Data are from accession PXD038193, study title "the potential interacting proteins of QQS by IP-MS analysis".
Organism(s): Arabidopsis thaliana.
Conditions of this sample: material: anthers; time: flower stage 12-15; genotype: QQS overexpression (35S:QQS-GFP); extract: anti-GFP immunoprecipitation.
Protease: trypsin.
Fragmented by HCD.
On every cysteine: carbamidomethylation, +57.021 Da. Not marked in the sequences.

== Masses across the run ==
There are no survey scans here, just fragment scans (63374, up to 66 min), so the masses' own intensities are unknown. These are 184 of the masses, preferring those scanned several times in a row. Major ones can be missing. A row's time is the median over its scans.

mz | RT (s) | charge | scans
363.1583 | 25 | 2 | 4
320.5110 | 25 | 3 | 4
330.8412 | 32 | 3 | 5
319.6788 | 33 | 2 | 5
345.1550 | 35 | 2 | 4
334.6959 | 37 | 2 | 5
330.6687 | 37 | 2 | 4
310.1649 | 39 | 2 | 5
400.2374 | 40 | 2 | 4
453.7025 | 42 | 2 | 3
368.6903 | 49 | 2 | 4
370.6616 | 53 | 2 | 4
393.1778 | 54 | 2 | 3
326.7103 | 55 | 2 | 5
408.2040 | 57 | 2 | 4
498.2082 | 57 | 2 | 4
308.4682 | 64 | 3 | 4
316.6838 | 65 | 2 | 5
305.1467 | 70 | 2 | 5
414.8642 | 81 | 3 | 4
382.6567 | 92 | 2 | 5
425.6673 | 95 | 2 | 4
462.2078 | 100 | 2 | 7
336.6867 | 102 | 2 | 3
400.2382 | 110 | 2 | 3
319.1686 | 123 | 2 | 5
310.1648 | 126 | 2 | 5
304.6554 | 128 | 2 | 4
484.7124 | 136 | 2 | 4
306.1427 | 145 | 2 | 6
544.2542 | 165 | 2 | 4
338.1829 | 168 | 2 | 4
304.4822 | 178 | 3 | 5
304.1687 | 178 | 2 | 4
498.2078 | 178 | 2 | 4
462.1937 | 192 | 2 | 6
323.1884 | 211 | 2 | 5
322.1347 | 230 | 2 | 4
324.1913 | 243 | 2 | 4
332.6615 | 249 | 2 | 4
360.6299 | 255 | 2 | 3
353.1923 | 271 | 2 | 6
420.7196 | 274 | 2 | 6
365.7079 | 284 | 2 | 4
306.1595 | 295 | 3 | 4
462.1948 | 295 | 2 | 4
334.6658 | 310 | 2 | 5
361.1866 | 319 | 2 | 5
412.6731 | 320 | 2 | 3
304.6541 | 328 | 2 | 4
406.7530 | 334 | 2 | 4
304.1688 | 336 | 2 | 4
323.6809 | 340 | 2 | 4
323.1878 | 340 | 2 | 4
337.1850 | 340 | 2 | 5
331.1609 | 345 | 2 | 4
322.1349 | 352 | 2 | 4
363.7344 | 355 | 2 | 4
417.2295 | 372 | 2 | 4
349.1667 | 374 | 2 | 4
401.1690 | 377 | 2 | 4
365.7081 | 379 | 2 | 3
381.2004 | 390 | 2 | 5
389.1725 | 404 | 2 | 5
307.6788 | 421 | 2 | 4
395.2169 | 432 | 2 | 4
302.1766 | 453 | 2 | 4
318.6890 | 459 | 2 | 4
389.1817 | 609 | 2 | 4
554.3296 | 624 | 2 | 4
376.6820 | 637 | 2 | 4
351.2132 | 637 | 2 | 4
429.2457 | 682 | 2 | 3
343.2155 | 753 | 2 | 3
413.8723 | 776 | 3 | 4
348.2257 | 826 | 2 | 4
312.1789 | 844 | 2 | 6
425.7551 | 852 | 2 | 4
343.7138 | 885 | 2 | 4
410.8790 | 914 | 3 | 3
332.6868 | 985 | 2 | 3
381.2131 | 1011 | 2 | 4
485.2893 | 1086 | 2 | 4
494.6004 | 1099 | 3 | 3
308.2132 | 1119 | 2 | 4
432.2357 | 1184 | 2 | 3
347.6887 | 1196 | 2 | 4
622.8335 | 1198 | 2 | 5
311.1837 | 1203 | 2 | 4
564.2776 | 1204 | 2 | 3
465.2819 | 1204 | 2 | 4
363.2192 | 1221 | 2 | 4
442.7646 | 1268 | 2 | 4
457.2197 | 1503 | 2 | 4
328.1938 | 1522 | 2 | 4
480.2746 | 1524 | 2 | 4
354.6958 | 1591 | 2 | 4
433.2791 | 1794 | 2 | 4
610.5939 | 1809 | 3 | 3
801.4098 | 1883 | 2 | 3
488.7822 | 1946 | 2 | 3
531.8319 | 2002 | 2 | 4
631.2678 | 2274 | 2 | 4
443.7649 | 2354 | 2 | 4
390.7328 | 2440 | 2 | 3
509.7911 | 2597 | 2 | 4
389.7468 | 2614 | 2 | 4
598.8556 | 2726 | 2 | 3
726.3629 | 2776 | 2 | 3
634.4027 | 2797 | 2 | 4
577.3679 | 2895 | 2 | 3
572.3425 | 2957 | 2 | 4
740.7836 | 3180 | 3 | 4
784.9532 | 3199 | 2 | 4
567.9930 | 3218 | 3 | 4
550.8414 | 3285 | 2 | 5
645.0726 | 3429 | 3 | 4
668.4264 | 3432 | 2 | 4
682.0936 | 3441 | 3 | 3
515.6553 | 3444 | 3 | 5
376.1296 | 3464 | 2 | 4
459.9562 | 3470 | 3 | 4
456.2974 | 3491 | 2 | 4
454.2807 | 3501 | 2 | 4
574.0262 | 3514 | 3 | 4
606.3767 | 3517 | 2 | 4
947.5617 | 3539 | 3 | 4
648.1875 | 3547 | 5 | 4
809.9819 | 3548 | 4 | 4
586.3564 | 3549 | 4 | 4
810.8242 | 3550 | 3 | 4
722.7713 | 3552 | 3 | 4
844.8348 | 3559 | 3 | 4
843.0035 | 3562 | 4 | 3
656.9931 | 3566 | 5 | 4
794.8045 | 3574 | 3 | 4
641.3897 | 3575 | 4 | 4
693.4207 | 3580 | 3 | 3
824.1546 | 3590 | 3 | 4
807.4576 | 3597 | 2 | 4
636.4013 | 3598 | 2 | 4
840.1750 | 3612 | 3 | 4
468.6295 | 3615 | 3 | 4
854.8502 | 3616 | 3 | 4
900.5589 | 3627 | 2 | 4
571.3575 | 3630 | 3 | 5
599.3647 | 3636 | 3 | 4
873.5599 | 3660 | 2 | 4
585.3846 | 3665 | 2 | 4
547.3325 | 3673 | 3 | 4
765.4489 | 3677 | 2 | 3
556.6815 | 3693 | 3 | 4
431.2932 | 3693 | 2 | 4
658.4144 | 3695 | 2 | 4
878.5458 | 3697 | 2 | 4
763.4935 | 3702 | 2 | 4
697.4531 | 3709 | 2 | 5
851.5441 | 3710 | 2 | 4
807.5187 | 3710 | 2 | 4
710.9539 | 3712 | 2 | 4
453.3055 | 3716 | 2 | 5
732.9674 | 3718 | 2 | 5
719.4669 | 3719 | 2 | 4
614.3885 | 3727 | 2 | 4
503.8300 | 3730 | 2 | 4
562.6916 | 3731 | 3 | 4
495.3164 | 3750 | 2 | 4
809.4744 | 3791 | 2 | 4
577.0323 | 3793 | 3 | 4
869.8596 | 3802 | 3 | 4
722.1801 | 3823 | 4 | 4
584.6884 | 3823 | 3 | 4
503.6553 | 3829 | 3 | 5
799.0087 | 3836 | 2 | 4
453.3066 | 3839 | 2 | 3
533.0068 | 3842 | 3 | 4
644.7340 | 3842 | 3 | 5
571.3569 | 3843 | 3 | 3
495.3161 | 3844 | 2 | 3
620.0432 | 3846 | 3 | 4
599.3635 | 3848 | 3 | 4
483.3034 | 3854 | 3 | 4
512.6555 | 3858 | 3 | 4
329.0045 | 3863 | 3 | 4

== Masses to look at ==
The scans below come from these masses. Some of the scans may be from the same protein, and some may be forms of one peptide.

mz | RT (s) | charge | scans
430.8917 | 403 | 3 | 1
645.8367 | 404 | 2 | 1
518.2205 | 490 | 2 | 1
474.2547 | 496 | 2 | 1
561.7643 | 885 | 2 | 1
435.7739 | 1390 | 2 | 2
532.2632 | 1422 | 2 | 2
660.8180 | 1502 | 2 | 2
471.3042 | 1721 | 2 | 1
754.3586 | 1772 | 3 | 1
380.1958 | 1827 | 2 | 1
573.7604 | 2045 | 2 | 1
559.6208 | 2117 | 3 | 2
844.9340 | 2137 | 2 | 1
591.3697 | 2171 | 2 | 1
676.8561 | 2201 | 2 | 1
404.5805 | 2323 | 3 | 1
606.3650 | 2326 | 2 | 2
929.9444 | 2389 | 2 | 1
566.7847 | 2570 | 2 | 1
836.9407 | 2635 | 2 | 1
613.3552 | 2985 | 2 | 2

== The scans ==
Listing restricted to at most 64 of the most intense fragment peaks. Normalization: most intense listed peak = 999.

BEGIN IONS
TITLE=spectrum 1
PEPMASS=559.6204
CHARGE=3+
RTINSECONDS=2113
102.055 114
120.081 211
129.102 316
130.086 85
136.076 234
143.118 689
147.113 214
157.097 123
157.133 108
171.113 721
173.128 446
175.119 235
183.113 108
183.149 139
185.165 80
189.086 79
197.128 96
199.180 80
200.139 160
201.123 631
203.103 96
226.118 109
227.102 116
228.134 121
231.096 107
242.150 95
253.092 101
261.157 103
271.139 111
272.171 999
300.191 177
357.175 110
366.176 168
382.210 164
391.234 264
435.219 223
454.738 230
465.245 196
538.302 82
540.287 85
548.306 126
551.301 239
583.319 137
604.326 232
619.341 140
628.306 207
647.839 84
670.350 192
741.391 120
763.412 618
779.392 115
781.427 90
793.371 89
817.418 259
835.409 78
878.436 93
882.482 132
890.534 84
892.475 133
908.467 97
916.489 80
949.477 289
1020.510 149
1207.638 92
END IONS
ID: DHLVYLTSEALSSNK, near certain
Protein: Very-long-chain aldehyde decarbonylase CER1 (CER1, F4HVY0)
Labelled peaks: 102.06 imm(E), 129.10 y1-H2O, 130.09 y1-NH3, 136.08 imm(Y), 147.11 y1, 253.09 b2, 261.16 y2, 366.18 b3, 435.22 y4, 465.25 b4, 548.31 y5, 619.34 y6, 628.31 b5, 741.39 b6, 835.41 y8
Looks chimeric with: VAADPQFPFK, 2+, precursor 560.30. Ions: 171.11 b2, 242.15 b3, 357.18 b4, 391.23 y3, 538.30 y4, 763.41 y6, 878.44 y7, 949.48 y8, 1020.51 y9

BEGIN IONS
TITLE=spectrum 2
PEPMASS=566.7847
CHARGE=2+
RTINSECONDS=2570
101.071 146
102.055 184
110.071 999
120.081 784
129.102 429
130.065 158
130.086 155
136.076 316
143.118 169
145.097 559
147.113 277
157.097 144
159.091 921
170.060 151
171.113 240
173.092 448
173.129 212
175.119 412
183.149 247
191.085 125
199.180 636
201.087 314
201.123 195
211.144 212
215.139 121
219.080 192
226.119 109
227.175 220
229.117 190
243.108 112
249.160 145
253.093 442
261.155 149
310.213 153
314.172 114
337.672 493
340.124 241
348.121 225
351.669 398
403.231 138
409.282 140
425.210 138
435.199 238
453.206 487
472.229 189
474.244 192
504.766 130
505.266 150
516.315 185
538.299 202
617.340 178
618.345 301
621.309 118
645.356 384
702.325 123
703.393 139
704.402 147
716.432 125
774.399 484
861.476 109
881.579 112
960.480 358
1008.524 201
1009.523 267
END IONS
ID: TAWEELIDR, near certain
Protein: Dihydropyrimidine dehydrogenase (NADP(+)), chloroplastic (PYD1, Q9LVI9)
Labelled peaks: 102.06 imm(E), 145.10 a2, 159.09 imm(W), 173.09 b2, 175.12 y1, 403.23 y3, 472.23 y7-NH3(2+), 516.32 y4, 645.36 y5, 774.40 y6, 960.48 y7

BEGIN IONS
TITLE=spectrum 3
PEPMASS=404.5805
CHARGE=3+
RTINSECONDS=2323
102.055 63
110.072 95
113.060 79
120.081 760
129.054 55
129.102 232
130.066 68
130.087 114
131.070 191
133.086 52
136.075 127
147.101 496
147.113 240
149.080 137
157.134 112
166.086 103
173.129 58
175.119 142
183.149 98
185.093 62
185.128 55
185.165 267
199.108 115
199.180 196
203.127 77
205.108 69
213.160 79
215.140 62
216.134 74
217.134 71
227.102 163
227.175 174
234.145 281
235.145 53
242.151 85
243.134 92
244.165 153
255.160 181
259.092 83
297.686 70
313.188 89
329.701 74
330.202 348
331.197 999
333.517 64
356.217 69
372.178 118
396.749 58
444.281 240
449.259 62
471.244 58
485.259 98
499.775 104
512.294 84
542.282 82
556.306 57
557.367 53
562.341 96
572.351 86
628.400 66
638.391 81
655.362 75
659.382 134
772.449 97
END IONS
ID: ILEEVAIIPSK, near certain
Protein: Small ribosomal subunit protein eS17z (RPS17A, P49205) (or a close relative)
Labelled peaks: 102.06 imm(E), 129.10 y1-H2O, 130.09 y1-NH3, 147.11 y1, 199.18 a2, 216.13 y2-H2O, 227.18 b2, 234.15 y2, 313.19 y3-H2O, 331.20 y3, 356.22 b3, 372.18 int(LEE), 444.28 y4, 471.24 int(LEEV), 485.26 b4, 557.37 y5, 628.40 y6, 655.36 b6

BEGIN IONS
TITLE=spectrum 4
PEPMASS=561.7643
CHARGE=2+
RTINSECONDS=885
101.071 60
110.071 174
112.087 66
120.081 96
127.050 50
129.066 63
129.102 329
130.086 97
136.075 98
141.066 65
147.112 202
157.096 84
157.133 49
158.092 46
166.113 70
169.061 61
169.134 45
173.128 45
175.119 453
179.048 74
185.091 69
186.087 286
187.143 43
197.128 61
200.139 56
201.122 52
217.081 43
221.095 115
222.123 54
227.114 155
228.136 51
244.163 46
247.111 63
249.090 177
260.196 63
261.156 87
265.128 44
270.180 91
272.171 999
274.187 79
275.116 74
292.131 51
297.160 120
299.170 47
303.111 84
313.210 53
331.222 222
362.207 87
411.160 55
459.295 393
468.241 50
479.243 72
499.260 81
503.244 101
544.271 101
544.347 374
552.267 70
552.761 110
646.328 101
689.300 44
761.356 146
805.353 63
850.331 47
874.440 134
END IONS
ID: M[Oxidation]TLDFHTNK, near certain
Protein: Small ribosomal subunit protein eS17z (RPS17A, P49205) (or a close relative)
Labelled peaks: 110.07 imm(H), 120.08 imm(F), 129.10 y1-H2O, 130.09 y1-NH3, 147.11 y1, 185.09 b2-CH4SO, 221.10 a2, 249.09 b2, 261.16 y2, 479.24 y8-H2O(2+), 499.26 y4, 552.76 prec-H2O(2+), 646.33 y5, 761.36 y6, 874.44 y7

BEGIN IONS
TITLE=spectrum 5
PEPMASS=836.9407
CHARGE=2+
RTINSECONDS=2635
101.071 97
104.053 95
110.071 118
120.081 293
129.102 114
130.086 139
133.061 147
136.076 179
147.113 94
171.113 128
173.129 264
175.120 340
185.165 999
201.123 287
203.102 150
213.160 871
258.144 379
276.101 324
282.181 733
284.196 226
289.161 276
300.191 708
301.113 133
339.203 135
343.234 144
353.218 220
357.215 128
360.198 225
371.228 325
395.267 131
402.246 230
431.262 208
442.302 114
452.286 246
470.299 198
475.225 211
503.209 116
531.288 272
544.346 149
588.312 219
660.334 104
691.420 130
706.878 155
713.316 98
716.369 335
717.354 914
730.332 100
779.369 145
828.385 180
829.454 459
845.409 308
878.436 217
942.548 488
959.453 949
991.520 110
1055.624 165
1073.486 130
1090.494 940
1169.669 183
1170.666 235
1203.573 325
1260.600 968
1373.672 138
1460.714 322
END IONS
ID: VLSLGLMNQGEELNR, near certain
Protein: Very-long-chain aldehyde decarbonylase CER1 (CER1, F4HVY0)
Labelled peaks: 101.07 imm(Q), 104.05 imm(M), 171.11 int(LG), 173.13 int(LS-CO), 175.12 y1, 185.17 a2, 201.12 int(LS), 213.16 b2, 258.14 int(SLG), 282.18 b3-H2O, 284.20 int(LGL), 289.16 y2, 300.19 b3, 371.23 int(LSLG), 395.27 b4-H2O, 402.25 y3, 442.30 a5, 452.29 b5-H2O, 470.30 b5, 531.29 y4, 660.33 y5, 717.35 y6, 828.39 y7-NH3, 845.41 y7, 959.45 y8, 1090.49 y9, 1203.57 y10, 1260.60 y11, 1373.67 y12, 1460.71 y13

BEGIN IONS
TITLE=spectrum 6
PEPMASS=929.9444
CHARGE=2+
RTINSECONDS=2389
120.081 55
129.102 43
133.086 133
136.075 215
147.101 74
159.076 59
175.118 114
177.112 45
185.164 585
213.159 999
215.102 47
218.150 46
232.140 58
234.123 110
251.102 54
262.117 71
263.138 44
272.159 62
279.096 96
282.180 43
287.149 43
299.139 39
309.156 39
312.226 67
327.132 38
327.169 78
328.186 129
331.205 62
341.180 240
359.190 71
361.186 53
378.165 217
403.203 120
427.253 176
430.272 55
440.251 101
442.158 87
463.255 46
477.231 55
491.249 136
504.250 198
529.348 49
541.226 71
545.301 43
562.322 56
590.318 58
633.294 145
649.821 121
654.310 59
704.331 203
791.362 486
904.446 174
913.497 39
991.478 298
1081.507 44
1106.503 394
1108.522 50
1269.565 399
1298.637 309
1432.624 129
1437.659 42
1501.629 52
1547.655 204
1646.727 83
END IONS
ID: VLVDYYDSLSAETGNGR, near certain
Protein: ATP sulfurylase 4, chloroplastic (APS4, Q9S7D8)
Labelled peaks: 136.08 imm(Y), 159.08 int(SA), 175.12 y1, 185.16 a2, 213.16 b2, 215.10 int(VD), 232.14 y2, 251.10 int(DY-CO), 272.16 int(LSA), 279.10 int(DY), 299.14 int(YY-CO), 312.23 b3, 327.13 int(YY), 328.19 int(LVD), 359.19 int(SLSA), 378.17 int(VDY), 403.20 y4, 427.25 b4, 442.16 int(DYY), 491.25 int(LVDY), 504.25 y5, 541.23 int(VDYY), 562.32 a5, 590.32 b5, 633.29 y6, 704.33 y7, 791.36 y8, 904.45 y9, 991.48 y10, 1106.50 y11, 1269.57 y12, 1432.62 y13, 1547.66 y14, 1646.73 y15

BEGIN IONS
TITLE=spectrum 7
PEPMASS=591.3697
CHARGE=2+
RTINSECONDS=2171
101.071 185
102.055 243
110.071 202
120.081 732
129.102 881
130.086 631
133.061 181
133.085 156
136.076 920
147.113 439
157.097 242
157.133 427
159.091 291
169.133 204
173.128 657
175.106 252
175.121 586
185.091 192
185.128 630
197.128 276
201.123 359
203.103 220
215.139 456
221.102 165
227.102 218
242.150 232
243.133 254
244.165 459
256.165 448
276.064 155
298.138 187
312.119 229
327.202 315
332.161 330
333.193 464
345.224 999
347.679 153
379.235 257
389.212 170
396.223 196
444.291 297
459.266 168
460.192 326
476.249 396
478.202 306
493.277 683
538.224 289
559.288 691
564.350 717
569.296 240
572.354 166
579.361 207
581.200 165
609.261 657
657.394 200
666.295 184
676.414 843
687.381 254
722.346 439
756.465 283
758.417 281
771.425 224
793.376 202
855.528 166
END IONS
ID: LAAAVVINSVPK, near certain
Protein: Very-long-chain aldehyde decarbonylase CER1 (CER1, F4HVY0)
Labelled peaks: 129.10 y1-H2O, 130.09 y1-NH3, 147.11 y1, 157.13 a2, 185.13 b2, 244.17 y2, 256.17 b3, 327.20 b4, 657.39 y6, 756.47 y7, 855.53 y8

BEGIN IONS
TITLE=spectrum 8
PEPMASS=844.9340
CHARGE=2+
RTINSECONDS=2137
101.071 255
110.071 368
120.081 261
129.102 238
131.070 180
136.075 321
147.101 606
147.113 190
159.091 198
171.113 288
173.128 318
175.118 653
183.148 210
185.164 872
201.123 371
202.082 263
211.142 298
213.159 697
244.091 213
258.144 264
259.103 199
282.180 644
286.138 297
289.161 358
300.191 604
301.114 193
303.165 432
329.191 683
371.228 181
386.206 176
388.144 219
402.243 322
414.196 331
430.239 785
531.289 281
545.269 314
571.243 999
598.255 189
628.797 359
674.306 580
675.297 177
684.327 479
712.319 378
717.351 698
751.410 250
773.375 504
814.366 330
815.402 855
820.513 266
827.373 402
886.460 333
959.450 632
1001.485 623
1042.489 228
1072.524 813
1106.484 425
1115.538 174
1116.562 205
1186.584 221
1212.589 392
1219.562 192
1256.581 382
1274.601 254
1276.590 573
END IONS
Against scan 5, this peptide measures about 15.99 Da heavier. Shared peaks include scan 5's b2, b3, y1, y2, y3, y4, y6 and y8. Moved by the same mass: scan 5's y9 to 1106.48, y10 to 1219.56, y11 to 1276.59.
ID: VLSLGLM[Oxidation]NQGEELNR, near certain
Protein: Very-long-chain aldehyde decarbonylase CER1 (CER1, F4HVY0)
Labelled peaks: 101.07 imm(Q), 175.12 y1, 185.16 a2, 213.16 b2, 258.14 int(SLG), 282.18 b3-H2O, 289.16 y2, 300.19 b3, 371.23 int(LSLG), 402.24 y3, 531.29 y4, 717.35 y6, 959.45 y8, 1042.49 y9-CH4SO, 1106.48 y9, 1212.59 y11-CH4SO, 1219.56 y10, 1276.59 y11

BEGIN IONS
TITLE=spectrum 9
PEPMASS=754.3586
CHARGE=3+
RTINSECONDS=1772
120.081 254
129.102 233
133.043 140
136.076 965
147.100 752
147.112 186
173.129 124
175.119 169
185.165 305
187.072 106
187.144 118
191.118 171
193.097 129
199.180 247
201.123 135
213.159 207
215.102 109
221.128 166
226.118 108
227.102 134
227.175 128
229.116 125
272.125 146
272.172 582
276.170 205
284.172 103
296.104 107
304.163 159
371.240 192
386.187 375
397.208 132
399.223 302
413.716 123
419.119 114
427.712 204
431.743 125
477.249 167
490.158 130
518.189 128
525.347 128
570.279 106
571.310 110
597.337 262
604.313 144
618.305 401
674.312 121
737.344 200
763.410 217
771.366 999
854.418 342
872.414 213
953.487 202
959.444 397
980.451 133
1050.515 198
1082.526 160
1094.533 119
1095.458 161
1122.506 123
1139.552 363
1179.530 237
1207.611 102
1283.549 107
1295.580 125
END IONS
ID: TLRPEPCVEGYSTPGGYSYK, near certain
Protein: Dihydropyrimidine dehydrogenase (NADP(+)), chloroplastic (PYD1, Q9LVI9)
Labelled peaks: 129.10 y1-H2O, 133.04 imm(C(cam)), 136.08 imm(Y), 147.11 y1, 187.07 int(EG), 187.14 a2, 201.12 int(VE-CO), 227.10 int(PE), 229.12 int(VE), 272.13 y4-NH3(2+), 371.24 b3, 386.19 y7(2+), 397.21 y3, 427.71 b7(2+), 477.25 b8(2+), 570.28 b10(2+), 597.34 b5, 674.31 y6, 737.34 b13-NH3(2+), 771.37 y7, 854.42 b7, 872.41 y8, 953.49 b8, 959.44 y9, 1082.53 b9, 1122.51 y10, 1139.55 b10, 1179.53 y11

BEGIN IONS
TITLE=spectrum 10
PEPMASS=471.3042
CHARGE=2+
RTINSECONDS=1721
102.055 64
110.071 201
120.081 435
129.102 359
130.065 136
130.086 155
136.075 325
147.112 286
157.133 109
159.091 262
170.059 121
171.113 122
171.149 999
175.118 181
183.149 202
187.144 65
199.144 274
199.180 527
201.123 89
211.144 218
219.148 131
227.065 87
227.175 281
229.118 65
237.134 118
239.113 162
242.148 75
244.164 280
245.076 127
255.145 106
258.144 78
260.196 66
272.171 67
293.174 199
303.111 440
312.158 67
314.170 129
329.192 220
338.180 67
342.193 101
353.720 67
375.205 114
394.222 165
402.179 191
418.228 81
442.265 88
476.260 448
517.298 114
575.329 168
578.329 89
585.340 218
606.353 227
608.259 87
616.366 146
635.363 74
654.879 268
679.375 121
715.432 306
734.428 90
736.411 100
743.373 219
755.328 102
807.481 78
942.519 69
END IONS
ID: LLVVVAAEK, very likely
Protein: Replication factor C subunit 2 (RFC2, Q9CAM7)
Labelled peaks: 102.06 imm(E), 129.10 y1-H2O, 130.09 y1-NH3, 147.11 y1, 199.18 a2, 227.18 b2, 258.14 y2-H2O, 418.23 y4, 517.30 y5, 616.37 y6, 715.43 y7

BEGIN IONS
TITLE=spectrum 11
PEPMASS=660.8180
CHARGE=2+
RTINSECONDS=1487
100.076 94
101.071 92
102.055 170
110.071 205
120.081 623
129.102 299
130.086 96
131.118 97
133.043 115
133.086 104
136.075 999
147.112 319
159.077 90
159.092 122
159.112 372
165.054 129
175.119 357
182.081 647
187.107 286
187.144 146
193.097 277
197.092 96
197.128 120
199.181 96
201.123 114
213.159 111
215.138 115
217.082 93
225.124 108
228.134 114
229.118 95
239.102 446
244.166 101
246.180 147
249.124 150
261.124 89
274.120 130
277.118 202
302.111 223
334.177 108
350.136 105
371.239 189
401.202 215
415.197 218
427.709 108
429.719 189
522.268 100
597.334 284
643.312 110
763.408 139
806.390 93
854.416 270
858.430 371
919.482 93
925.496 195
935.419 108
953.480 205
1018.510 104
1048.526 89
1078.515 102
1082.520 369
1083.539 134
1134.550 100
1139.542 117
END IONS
Against scan 9, this peptide measures about 940.43 Da lighter. Recurring here: scan 9's b3, b5, b7, b7(2+), b8, b9 and b10. Moved by the same mass: that scan's y11 to 239.10 (y2 here).
ID: TLRPEPCVEGY, near certain
Protein: Dihydropyrimidine dehydrogenase (NADP(+)), chloroplastic (PYD1, Q9LVI9)
Labelled peaks: 102.06 imm(E), 133.04 imm(C(cam)), 136.08 imm(Y), 182.08 y1, 187.14 a2, 197.13 b2-H2O, 215.14 b2, 239.10 y2, 350.14 y3-H2O, 371.24 b3, 427.71 b7(2+), 597.33 b5, 854.42 b7, 953.48 b8, 1082.52 b9, 1139.54 b10

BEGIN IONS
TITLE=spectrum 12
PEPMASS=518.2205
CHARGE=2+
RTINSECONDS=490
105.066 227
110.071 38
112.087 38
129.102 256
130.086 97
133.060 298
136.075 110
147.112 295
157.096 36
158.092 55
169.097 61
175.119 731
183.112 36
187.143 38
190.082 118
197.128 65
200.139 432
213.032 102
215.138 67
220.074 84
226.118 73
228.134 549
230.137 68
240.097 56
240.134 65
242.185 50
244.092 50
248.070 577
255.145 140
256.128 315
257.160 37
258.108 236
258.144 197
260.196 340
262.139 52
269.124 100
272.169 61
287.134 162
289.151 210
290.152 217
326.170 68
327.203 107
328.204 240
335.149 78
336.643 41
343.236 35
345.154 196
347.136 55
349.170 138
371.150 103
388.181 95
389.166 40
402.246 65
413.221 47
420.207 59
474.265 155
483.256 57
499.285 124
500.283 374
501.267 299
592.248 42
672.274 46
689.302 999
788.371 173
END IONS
ID: SCVPQECR, near certain
Protein: Very-long-chain aldehyde decarbonylase CER1 (CER1, F4HVY0)
Labelled peaks: 112.09 imm(R-NH3), 158.09 y1-NH3, 175.12 y1, 220.07 a2, 248.07 b2, 335.15 y2, 336.64 y5-NH3(2+), 345.15 y5(2+), 347.14 b3, 592.25 y4, 672.27 y5-NH3, 689.30 y5, 788.37 y6

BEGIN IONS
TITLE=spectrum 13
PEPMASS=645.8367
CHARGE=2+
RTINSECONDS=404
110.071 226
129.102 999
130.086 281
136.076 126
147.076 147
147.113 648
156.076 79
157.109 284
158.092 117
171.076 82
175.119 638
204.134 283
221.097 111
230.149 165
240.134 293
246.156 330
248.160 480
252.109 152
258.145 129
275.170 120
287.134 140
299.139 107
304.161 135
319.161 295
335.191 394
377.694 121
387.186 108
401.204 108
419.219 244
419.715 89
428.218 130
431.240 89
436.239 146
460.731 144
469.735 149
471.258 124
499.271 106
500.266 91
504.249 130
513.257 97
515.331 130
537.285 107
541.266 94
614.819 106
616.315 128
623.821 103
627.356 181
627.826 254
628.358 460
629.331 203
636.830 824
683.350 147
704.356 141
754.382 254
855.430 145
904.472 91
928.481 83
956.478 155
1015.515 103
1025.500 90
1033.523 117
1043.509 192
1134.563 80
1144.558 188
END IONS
ID: RPASEAAATTSTK, near certain
Protein: Probable transcription factor At1g61730 (At1g61730, Q9SYA9)
Labelled peaks: 129.10 y1-H2O, 130.09 y1-NH3, 147.11 y1, 230.15 y2-H2O, 248.16 y2, 335.19 y3, 377.69 b8(2+), 428.22 b9(2+), 436.24 y4, 469.74 b10-H2O(2+), 513.26 b11-H2O(2+), 537.29 y5, 541.27 b5, 636.83 prec-H2O(2+), 683.35 b7, 754.38 b8, 855.43 b9, 928.48 a10, 956.48 b10, 1015.52 a11, 1025.50 b11-H2O, 1043.51 b11, 1134.56 y12, 1144.56 b12

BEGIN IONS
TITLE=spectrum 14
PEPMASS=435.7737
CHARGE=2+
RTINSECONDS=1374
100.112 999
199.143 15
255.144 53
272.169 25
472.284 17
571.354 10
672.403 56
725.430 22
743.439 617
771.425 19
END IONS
ID: VVSLSIPR, likely
Labelled peaks: 199.14 b2, 255.14 y2-NH3, 272.17 y2, 472.28 y4, 672.40 y6

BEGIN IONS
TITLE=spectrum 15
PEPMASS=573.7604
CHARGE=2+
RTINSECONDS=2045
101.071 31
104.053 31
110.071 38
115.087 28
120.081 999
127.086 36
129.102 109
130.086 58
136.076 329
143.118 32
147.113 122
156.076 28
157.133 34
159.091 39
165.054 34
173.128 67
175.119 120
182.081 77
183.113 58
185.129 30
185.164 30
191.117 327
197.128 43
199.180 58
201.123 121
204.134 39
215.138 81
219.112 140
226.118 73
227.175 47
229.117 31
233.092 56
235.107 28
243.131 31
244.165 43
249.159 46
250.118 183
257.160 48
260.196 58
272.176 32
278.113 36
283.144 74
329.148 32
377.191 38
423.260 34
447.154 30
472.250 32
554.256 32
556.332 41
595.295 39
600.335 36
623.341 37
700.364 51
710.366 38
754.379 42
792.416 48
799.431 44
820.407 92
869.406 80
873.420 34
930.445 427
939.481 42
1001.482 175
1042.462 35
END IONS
ID: NYDMAEYLK, near certain
Protein: Replication factor C subunit 2 (RFC2, Q9CAM7)
Labelled peaks: 104.05 imm(M), 129.10 y1-H2O, 130.09 y1-NH3, 136.08 imm(Y), 147.11 y1, 250.12 a2, 260.20 y2, 278.11 b2, 423.26 y3, 623.34 y5, 754.38 y6, 869.41 y7

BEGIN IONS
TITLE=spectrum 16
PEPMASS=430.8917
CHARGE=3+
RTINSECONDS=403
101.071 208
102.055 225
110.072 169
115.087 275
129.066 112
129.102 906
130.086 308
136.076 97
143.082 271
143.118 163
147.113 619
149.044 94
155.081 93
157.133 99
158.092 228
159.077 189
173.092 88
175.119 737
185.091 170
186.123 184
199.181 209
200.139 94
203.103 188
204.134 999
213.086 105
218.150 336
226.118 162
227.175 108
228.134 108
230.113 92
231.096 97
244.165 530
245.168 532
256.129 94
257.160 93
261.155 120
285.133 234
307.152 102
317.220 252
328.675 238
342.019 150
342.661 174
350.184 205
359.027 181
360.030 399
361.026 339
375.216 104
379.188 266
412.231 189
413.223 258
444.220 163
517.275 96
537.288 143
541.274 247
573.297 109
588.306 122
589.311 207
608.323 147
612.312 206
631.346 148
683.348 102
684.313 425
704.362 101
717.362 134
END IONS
The same neutral mass as scan 13, at another charge and at about the same time. Recurring here: scan 13's b5, b7, y1 and y5.
ID: RPASEAAATTSTK, very likely
Protein: Probable transcription factor At1g61730 (At1g61730, Q9SYA9)
Labelled peaks: 102.06 imm(E), 129.10 y1-H2O, 130.09 y1-NH3, 147.11 y1, 412.23 b4, 537.29 y5, 541.27 b5, 608.32 y6, 612.31 b6, 683.35 b7

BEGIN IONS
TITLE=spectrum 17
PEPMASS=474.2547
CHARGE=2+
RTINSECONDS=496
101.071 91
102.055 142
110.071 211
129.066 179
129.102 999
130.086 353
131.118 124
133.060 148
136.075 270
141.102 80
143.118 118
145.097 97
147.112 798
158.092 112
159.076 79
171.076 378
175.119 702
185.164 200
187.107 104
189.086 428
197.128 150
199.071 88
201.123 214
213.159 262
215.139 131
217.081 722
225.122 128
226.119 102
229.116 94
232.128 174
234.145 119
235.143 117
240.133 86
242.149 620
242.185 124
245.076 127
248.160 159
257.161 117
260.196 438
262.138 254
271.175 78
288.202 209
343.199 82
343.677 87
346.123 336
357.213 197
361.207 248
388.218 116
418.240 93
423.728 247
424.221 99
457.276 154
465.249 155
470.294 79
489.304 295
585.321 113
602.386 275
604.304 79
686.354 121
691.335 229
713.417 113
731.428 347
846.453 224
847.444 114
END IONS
ID: TDEIKVDK, near certain
Protein: Small ribosomal subunit protein eS17z (RPS17A, P49205) (or a close relative)
Labelled peaks: 102.06 imm(E), 129.10 y1-H2O, 130.09 y1-NH3, 147.11 y1, 189.09 a2, 199.07 b2-H2O, 217.08 b2, 262.14 y2, 343.20 y3-H2O, 346.12 b3, 357.21 y6-H2O(2+), 361.21 y3, 423.73 y7(2+), 465.25 prec-H2O(2+), 470.29 int(EIKV), 489.30 y4, 602.39 y5, 713.42 y6-H2O, 731.43 y6, 846.45 y7

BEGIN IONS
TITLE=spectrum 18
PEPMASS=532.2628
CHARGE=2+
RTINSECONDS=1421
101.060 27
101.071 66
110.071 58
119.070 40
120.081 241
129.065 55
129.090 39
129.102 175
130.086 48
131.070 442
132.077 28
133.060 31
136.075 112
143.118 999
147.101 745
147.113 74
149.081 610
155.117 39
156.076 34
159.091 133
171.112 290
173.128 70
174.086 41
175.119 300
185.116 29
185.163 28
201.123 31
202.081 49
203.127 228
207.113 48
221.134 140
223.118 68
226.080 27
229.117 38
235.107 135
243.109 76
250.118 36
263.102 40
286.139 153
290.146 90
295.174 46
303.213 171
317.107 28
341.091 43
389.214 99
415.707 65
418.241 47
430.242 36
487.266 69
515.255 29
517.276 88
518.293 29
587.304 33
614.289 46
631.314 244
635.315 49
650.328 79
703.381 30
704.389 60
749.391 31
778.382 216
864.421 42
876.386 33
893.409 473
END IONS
ID: GIDFNQVDR, near certain
Protein: Very-long-chain aldehyde decarbonylase CER1 (CER1, F4HVY0)
Labelled peaks: 101.07 imm(Q), 120.08 imm(F), 143.12 a2, 171.11 b2, 175.12 y1, 201.12 int(ID-CO), 229.12 int(ID), 235.11 int(DF-CO), 243.11 int(NQ), 263.10 int(DF), 286.14 b3, 290.15 y2, 389.21 y3, 517.28 y4, 614.29 y5-NH3, 631.31 y5, 778.38 y6, 876.39 y7-NH3, 893.41 y7

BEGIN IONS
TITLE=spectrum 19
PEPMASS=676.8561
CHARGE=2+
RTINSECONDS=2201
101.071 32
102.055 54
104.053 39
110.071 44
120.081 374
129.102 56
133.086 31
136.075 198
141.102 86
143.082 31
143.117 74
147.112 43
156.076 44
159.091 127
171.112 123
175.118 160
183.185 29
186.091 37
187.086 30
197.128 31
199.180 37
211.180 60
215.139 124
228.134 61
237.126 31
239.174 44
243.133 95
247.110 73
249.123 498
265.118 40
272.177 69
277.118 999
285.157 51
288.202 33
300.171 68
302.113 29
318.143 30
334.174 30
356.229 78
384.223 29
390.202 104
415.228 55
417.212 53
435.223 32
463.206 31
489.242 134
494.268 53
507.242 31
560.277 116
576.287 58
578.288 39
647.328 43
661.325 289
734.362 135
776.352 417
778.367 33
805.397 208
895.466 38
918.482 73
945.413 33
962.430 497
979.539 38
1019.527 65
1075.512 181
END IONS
ID: VAYTIASALCQR, near certain
Protein: Very-long-chain aldehyde decarbonylase CER1 (CER1, F4HVY0)
Labelled peaks: 101.07 imm(Q), 136.08 imm(Y), 143.12 a2, 171.11 b2, 175.12 y1, 334.17 b3, 417.21 b4-H2O, 435.22 b4, 463.21 y3, 576.29 y4, 647.33 y5, 734.36 y6, 805.40 y7, 918.48 y8, 1019.53 y9
Looks chimeric with: FEIWDTAGQER, 2+, precursor 676.32. Ions: 277.12 b2, 390.20 b3, 489.24 y4, 560.28 y5, 661.33 y6, 776.35 y7, 962.43 y8, 1075.51 y9

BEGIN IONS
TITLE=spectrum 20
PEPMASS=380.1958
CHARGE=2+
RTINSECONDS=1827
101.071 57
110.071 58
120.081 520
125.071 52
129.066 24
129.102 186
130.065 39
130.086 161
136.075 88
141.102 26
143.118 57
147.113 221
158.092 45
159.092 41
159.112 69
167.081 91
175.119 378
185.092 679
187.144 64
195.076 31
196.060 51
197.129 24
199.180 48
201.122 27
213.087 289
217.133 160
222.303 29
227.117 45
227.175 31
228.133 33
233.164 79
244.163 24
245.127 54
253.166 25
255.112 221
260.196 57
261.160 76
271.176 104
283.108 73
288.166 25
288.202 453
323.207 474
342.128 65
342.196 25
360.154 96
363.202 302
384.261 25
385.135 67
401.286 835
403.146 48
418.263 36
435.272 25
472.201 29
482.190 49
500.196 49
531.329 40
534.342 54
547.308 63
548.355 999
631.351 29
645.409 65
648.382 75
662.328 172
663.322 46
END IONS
ID: PDESAIK, very likely
Protein: Small ribosomal subunit protein eS17z (RPS17A, P49205) (or a close relative)
Labelled peaks: 129.10 y1-H2O, 130.09 y1-NH3, 147.11 y1, 185.09 a2, 195.08 b2-H2O, 201.12 y4-NH3(2+), 213.09 b2, 260.20 y2, 342.13 b3, 403.15 int(DESA), 418.26 y4, 472.20 a5, 482.19 b5-H2O, 500.20 b5, 547.31 y5, 662.33 y6

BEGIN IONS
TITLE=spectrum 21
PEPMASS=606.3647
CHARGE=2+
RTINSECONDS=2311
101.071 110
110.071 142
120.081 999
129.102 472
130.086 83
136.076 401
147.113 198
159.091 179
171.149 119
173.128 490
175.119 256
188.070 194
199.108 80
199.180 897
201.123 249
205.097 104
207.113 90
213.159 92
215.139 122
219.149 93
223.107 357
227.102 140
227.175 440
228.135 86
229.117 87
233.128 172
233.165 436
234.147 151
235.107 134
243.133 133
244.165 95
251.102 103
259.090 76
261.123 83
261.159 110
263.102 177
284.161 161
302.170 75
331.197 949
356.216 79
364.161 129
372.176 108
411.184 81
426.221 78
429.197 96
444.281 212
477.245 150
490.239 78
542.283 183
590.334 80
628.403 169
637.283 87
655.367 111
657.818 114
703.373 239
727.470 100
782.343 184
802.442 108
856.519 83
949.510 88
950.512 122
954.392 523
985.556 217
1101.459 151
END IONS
Same neutral mass as scan 3, at another charge and at about the same time. The peaks in common include scan 3's b2, b3, b6, y1, y2, y3, y4 and y6.
ID: ILEEVAIIPSK, near certain
Protein: Small ribosomal subunit protein eS17z (RPS17A, P49205) (or a close relative)
Labelled peaks: 129.10 y1-H2O, 130.09 y1-NH3, 147.11 y1, 199.18 a2, 227.18 b2, 234.15 y2, 331.20 y3, 356.22 b3, 372.18 int(LEE), 429.20 int(EEVA), 444.28 y4, 628.40 y6, 655.37 b6, 727.47 y7, 856.52 y8, 985.56 y9

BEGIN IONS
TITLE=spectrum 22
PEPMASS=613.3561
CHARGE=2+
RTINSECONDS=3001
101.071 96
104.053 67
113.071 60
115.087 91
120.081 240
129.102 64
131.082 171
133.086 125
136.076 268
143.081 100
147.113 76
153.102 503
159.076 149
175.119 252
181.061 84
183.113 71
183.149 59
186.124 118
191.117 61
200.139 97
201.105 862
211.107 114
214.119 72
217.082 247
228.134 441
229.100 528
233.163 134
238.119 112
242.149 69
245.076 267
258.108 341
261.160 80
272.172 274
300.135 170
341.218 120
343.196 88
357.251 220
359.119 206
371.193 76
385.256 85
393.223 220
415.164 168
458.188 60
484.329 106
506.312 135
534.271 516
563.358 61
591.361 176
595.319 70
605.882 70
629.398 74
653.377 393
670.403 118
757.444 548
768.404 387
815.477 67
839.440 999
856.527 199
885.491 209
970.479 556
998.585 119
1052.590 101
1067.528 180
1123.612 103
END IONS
ID: LNLQSWVIPR, near certain
Protein: Very-long-chain aldehyde decarbonylase CER1 (CER1, F4HVY0)
Labelled peaks: 101.07 imm(Q), 175.12 y1, 200.14 a2, 211.11 b2-NH3, 228.13 b2, 272.17 y2, 341.22 b3, 385.26 y3, 484.33 y4, 653.38 y5-NH3, 670.40 y5, 885.49 y7, 998.59 y8
Looks chimeric with: ASPMADFIAFR, 2+, precursor 613.31. Ions: 159.08 b2, 393.22 y3, 506.31 y4, 768.40 y6, 839.44 y7, 970.48 y8, 1067.53 y9

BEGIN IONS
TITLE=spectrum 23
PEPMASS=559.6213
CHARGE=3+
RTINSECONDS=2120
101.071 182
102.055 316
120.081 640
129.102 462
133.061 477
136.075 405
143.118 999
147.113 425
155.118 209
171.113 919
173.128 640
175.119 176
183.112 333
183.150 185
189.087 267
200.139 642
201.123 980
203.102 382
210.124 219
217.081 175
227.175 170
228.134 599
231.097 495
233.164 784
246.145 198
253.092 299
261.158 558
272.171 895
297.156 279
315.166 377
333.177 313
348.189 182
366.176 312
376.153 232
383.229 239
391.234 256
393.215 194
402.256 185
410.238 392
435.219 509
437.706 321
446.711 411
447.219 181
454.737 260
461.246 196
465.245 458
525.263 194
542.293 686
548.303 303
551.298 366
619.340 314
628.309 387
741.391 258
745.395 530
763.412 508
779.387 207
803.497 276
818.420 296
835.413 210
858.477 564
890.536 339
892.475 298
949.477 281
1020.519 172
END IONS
The same precursor as scan 1 and at about the same time. The peaks in common include scan 1's b5, b6, y1, y2, y4, y5, y6 and y8.
ID: DHLVYLTSEALSSNK, near certain
Protein: Very-long-chain aldehyde decarbonylase CER1 (CER1, F4HVY0)
Labelled peaks: 102.06 imm(E), 129.10 y1-H2O, 136.08 imm(Y), 147.11 y1, 253.09 b2, 261.16 y2, 348.19 y3, 366.18 b3, 435.22 y4, 465.25 b4, 548.30 y5, 619.34 y6, 628.31 b5, 741.39 b6, 835.41 y8
Looks chimeric with: VAADPQFPFK, 2+, precursor 560.30. Ions: 171.11 b2, 391.23 y3, 763.41 y6, 949.48 y8, 1020.52 y9

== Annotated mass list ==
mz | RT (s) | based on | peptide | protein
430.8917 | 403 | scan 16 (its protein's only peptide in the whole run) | RPASEAAATTSTK | At1g61730 (rests on one peptide)
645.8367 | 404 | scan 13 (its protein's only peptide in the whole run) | RPASEAAATTSTK | At1g61730 (rests on one peptide)
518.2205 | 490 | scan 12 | SCVPQECR | CER1
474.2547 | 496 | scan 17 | TDEIKVDK | RPS17A (or a close relative)
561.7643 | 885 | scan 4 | M[Oxidation]TLDFHTNK | RPS17A (or a close relative)
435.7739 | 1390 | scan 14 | VVSLSIPR (uncertain) | -
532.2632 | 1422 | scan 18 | GIDFNQVDR | CER1
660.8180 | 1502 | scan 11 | TLRPEPCVEGY | PYD1
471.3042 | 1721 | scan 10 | LLVVVAAEK | RFC2
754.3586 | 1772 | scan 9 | TLRPEPCVEGYSTPGGYSYK | PYD1
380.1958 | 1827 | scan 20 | PDESAIK | RPS17A (or a close relative)
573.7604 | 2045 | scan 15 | NYDMAEYLK | RFC2
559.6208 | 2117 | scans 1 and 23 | DHLVYLTSEALSSNK | CER1
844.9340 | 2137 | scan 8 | VLSLGLM[Oxidation]NQGEELNR | CER1
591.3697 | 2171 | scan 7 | LAAAVVINSVPK | CER1
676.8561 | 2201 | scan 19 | VAYTIASALCQR | CER1
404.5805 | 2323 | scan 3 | ILEEVAIIPSK | RPS17A (or a close relative)
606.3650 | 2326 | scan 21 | ILEEVAIIPSK | RPS17A (or a close relative)
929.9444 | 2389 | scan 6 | VLVDYYDSLSAETGNGR | APS4
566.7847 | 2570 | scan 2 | TAWEELIDR | PYD1
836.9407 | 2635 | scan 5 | VLSLGLMNQGEELNR | CER1
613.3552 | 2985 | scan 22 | LNLQSWVIPR | CER1

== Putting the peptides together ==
- Scans 1, 5, 7, 8, 12, 18, 19, 22 and 23: 7 peptides of Very-long-chain aldehyde decarbonylase CER1 (CER1, F4HVY0). These scans cover residues 83-91, 358-367, 399-413, 435-446, 460-471 and 488-510 of its 625 residues.
- Scans 2, 9 and 11: 3 peptides of Dihydropyrimidine dehydrogenase (NADP(+)), chloroplastic (PYD1, Q9LVI9). These scans cover residues 168-176 and 268-287 of its 426 residues.
- Scans 3, 4, 17, 20 and 21: 4 peptides of Small ribosomal subunit protein eS17z (RPS17A, P49205). These scans cover residues 24-32, 34-44 and 86-100 of its 141 residues. Each could also come from a close relative.
- Scans 10 and 15: 2 peptides of Replication factor C subunit 2 (RFC2, Q9CAM7). These scans cover residues 181-189 and 284-292 of its 333 residues.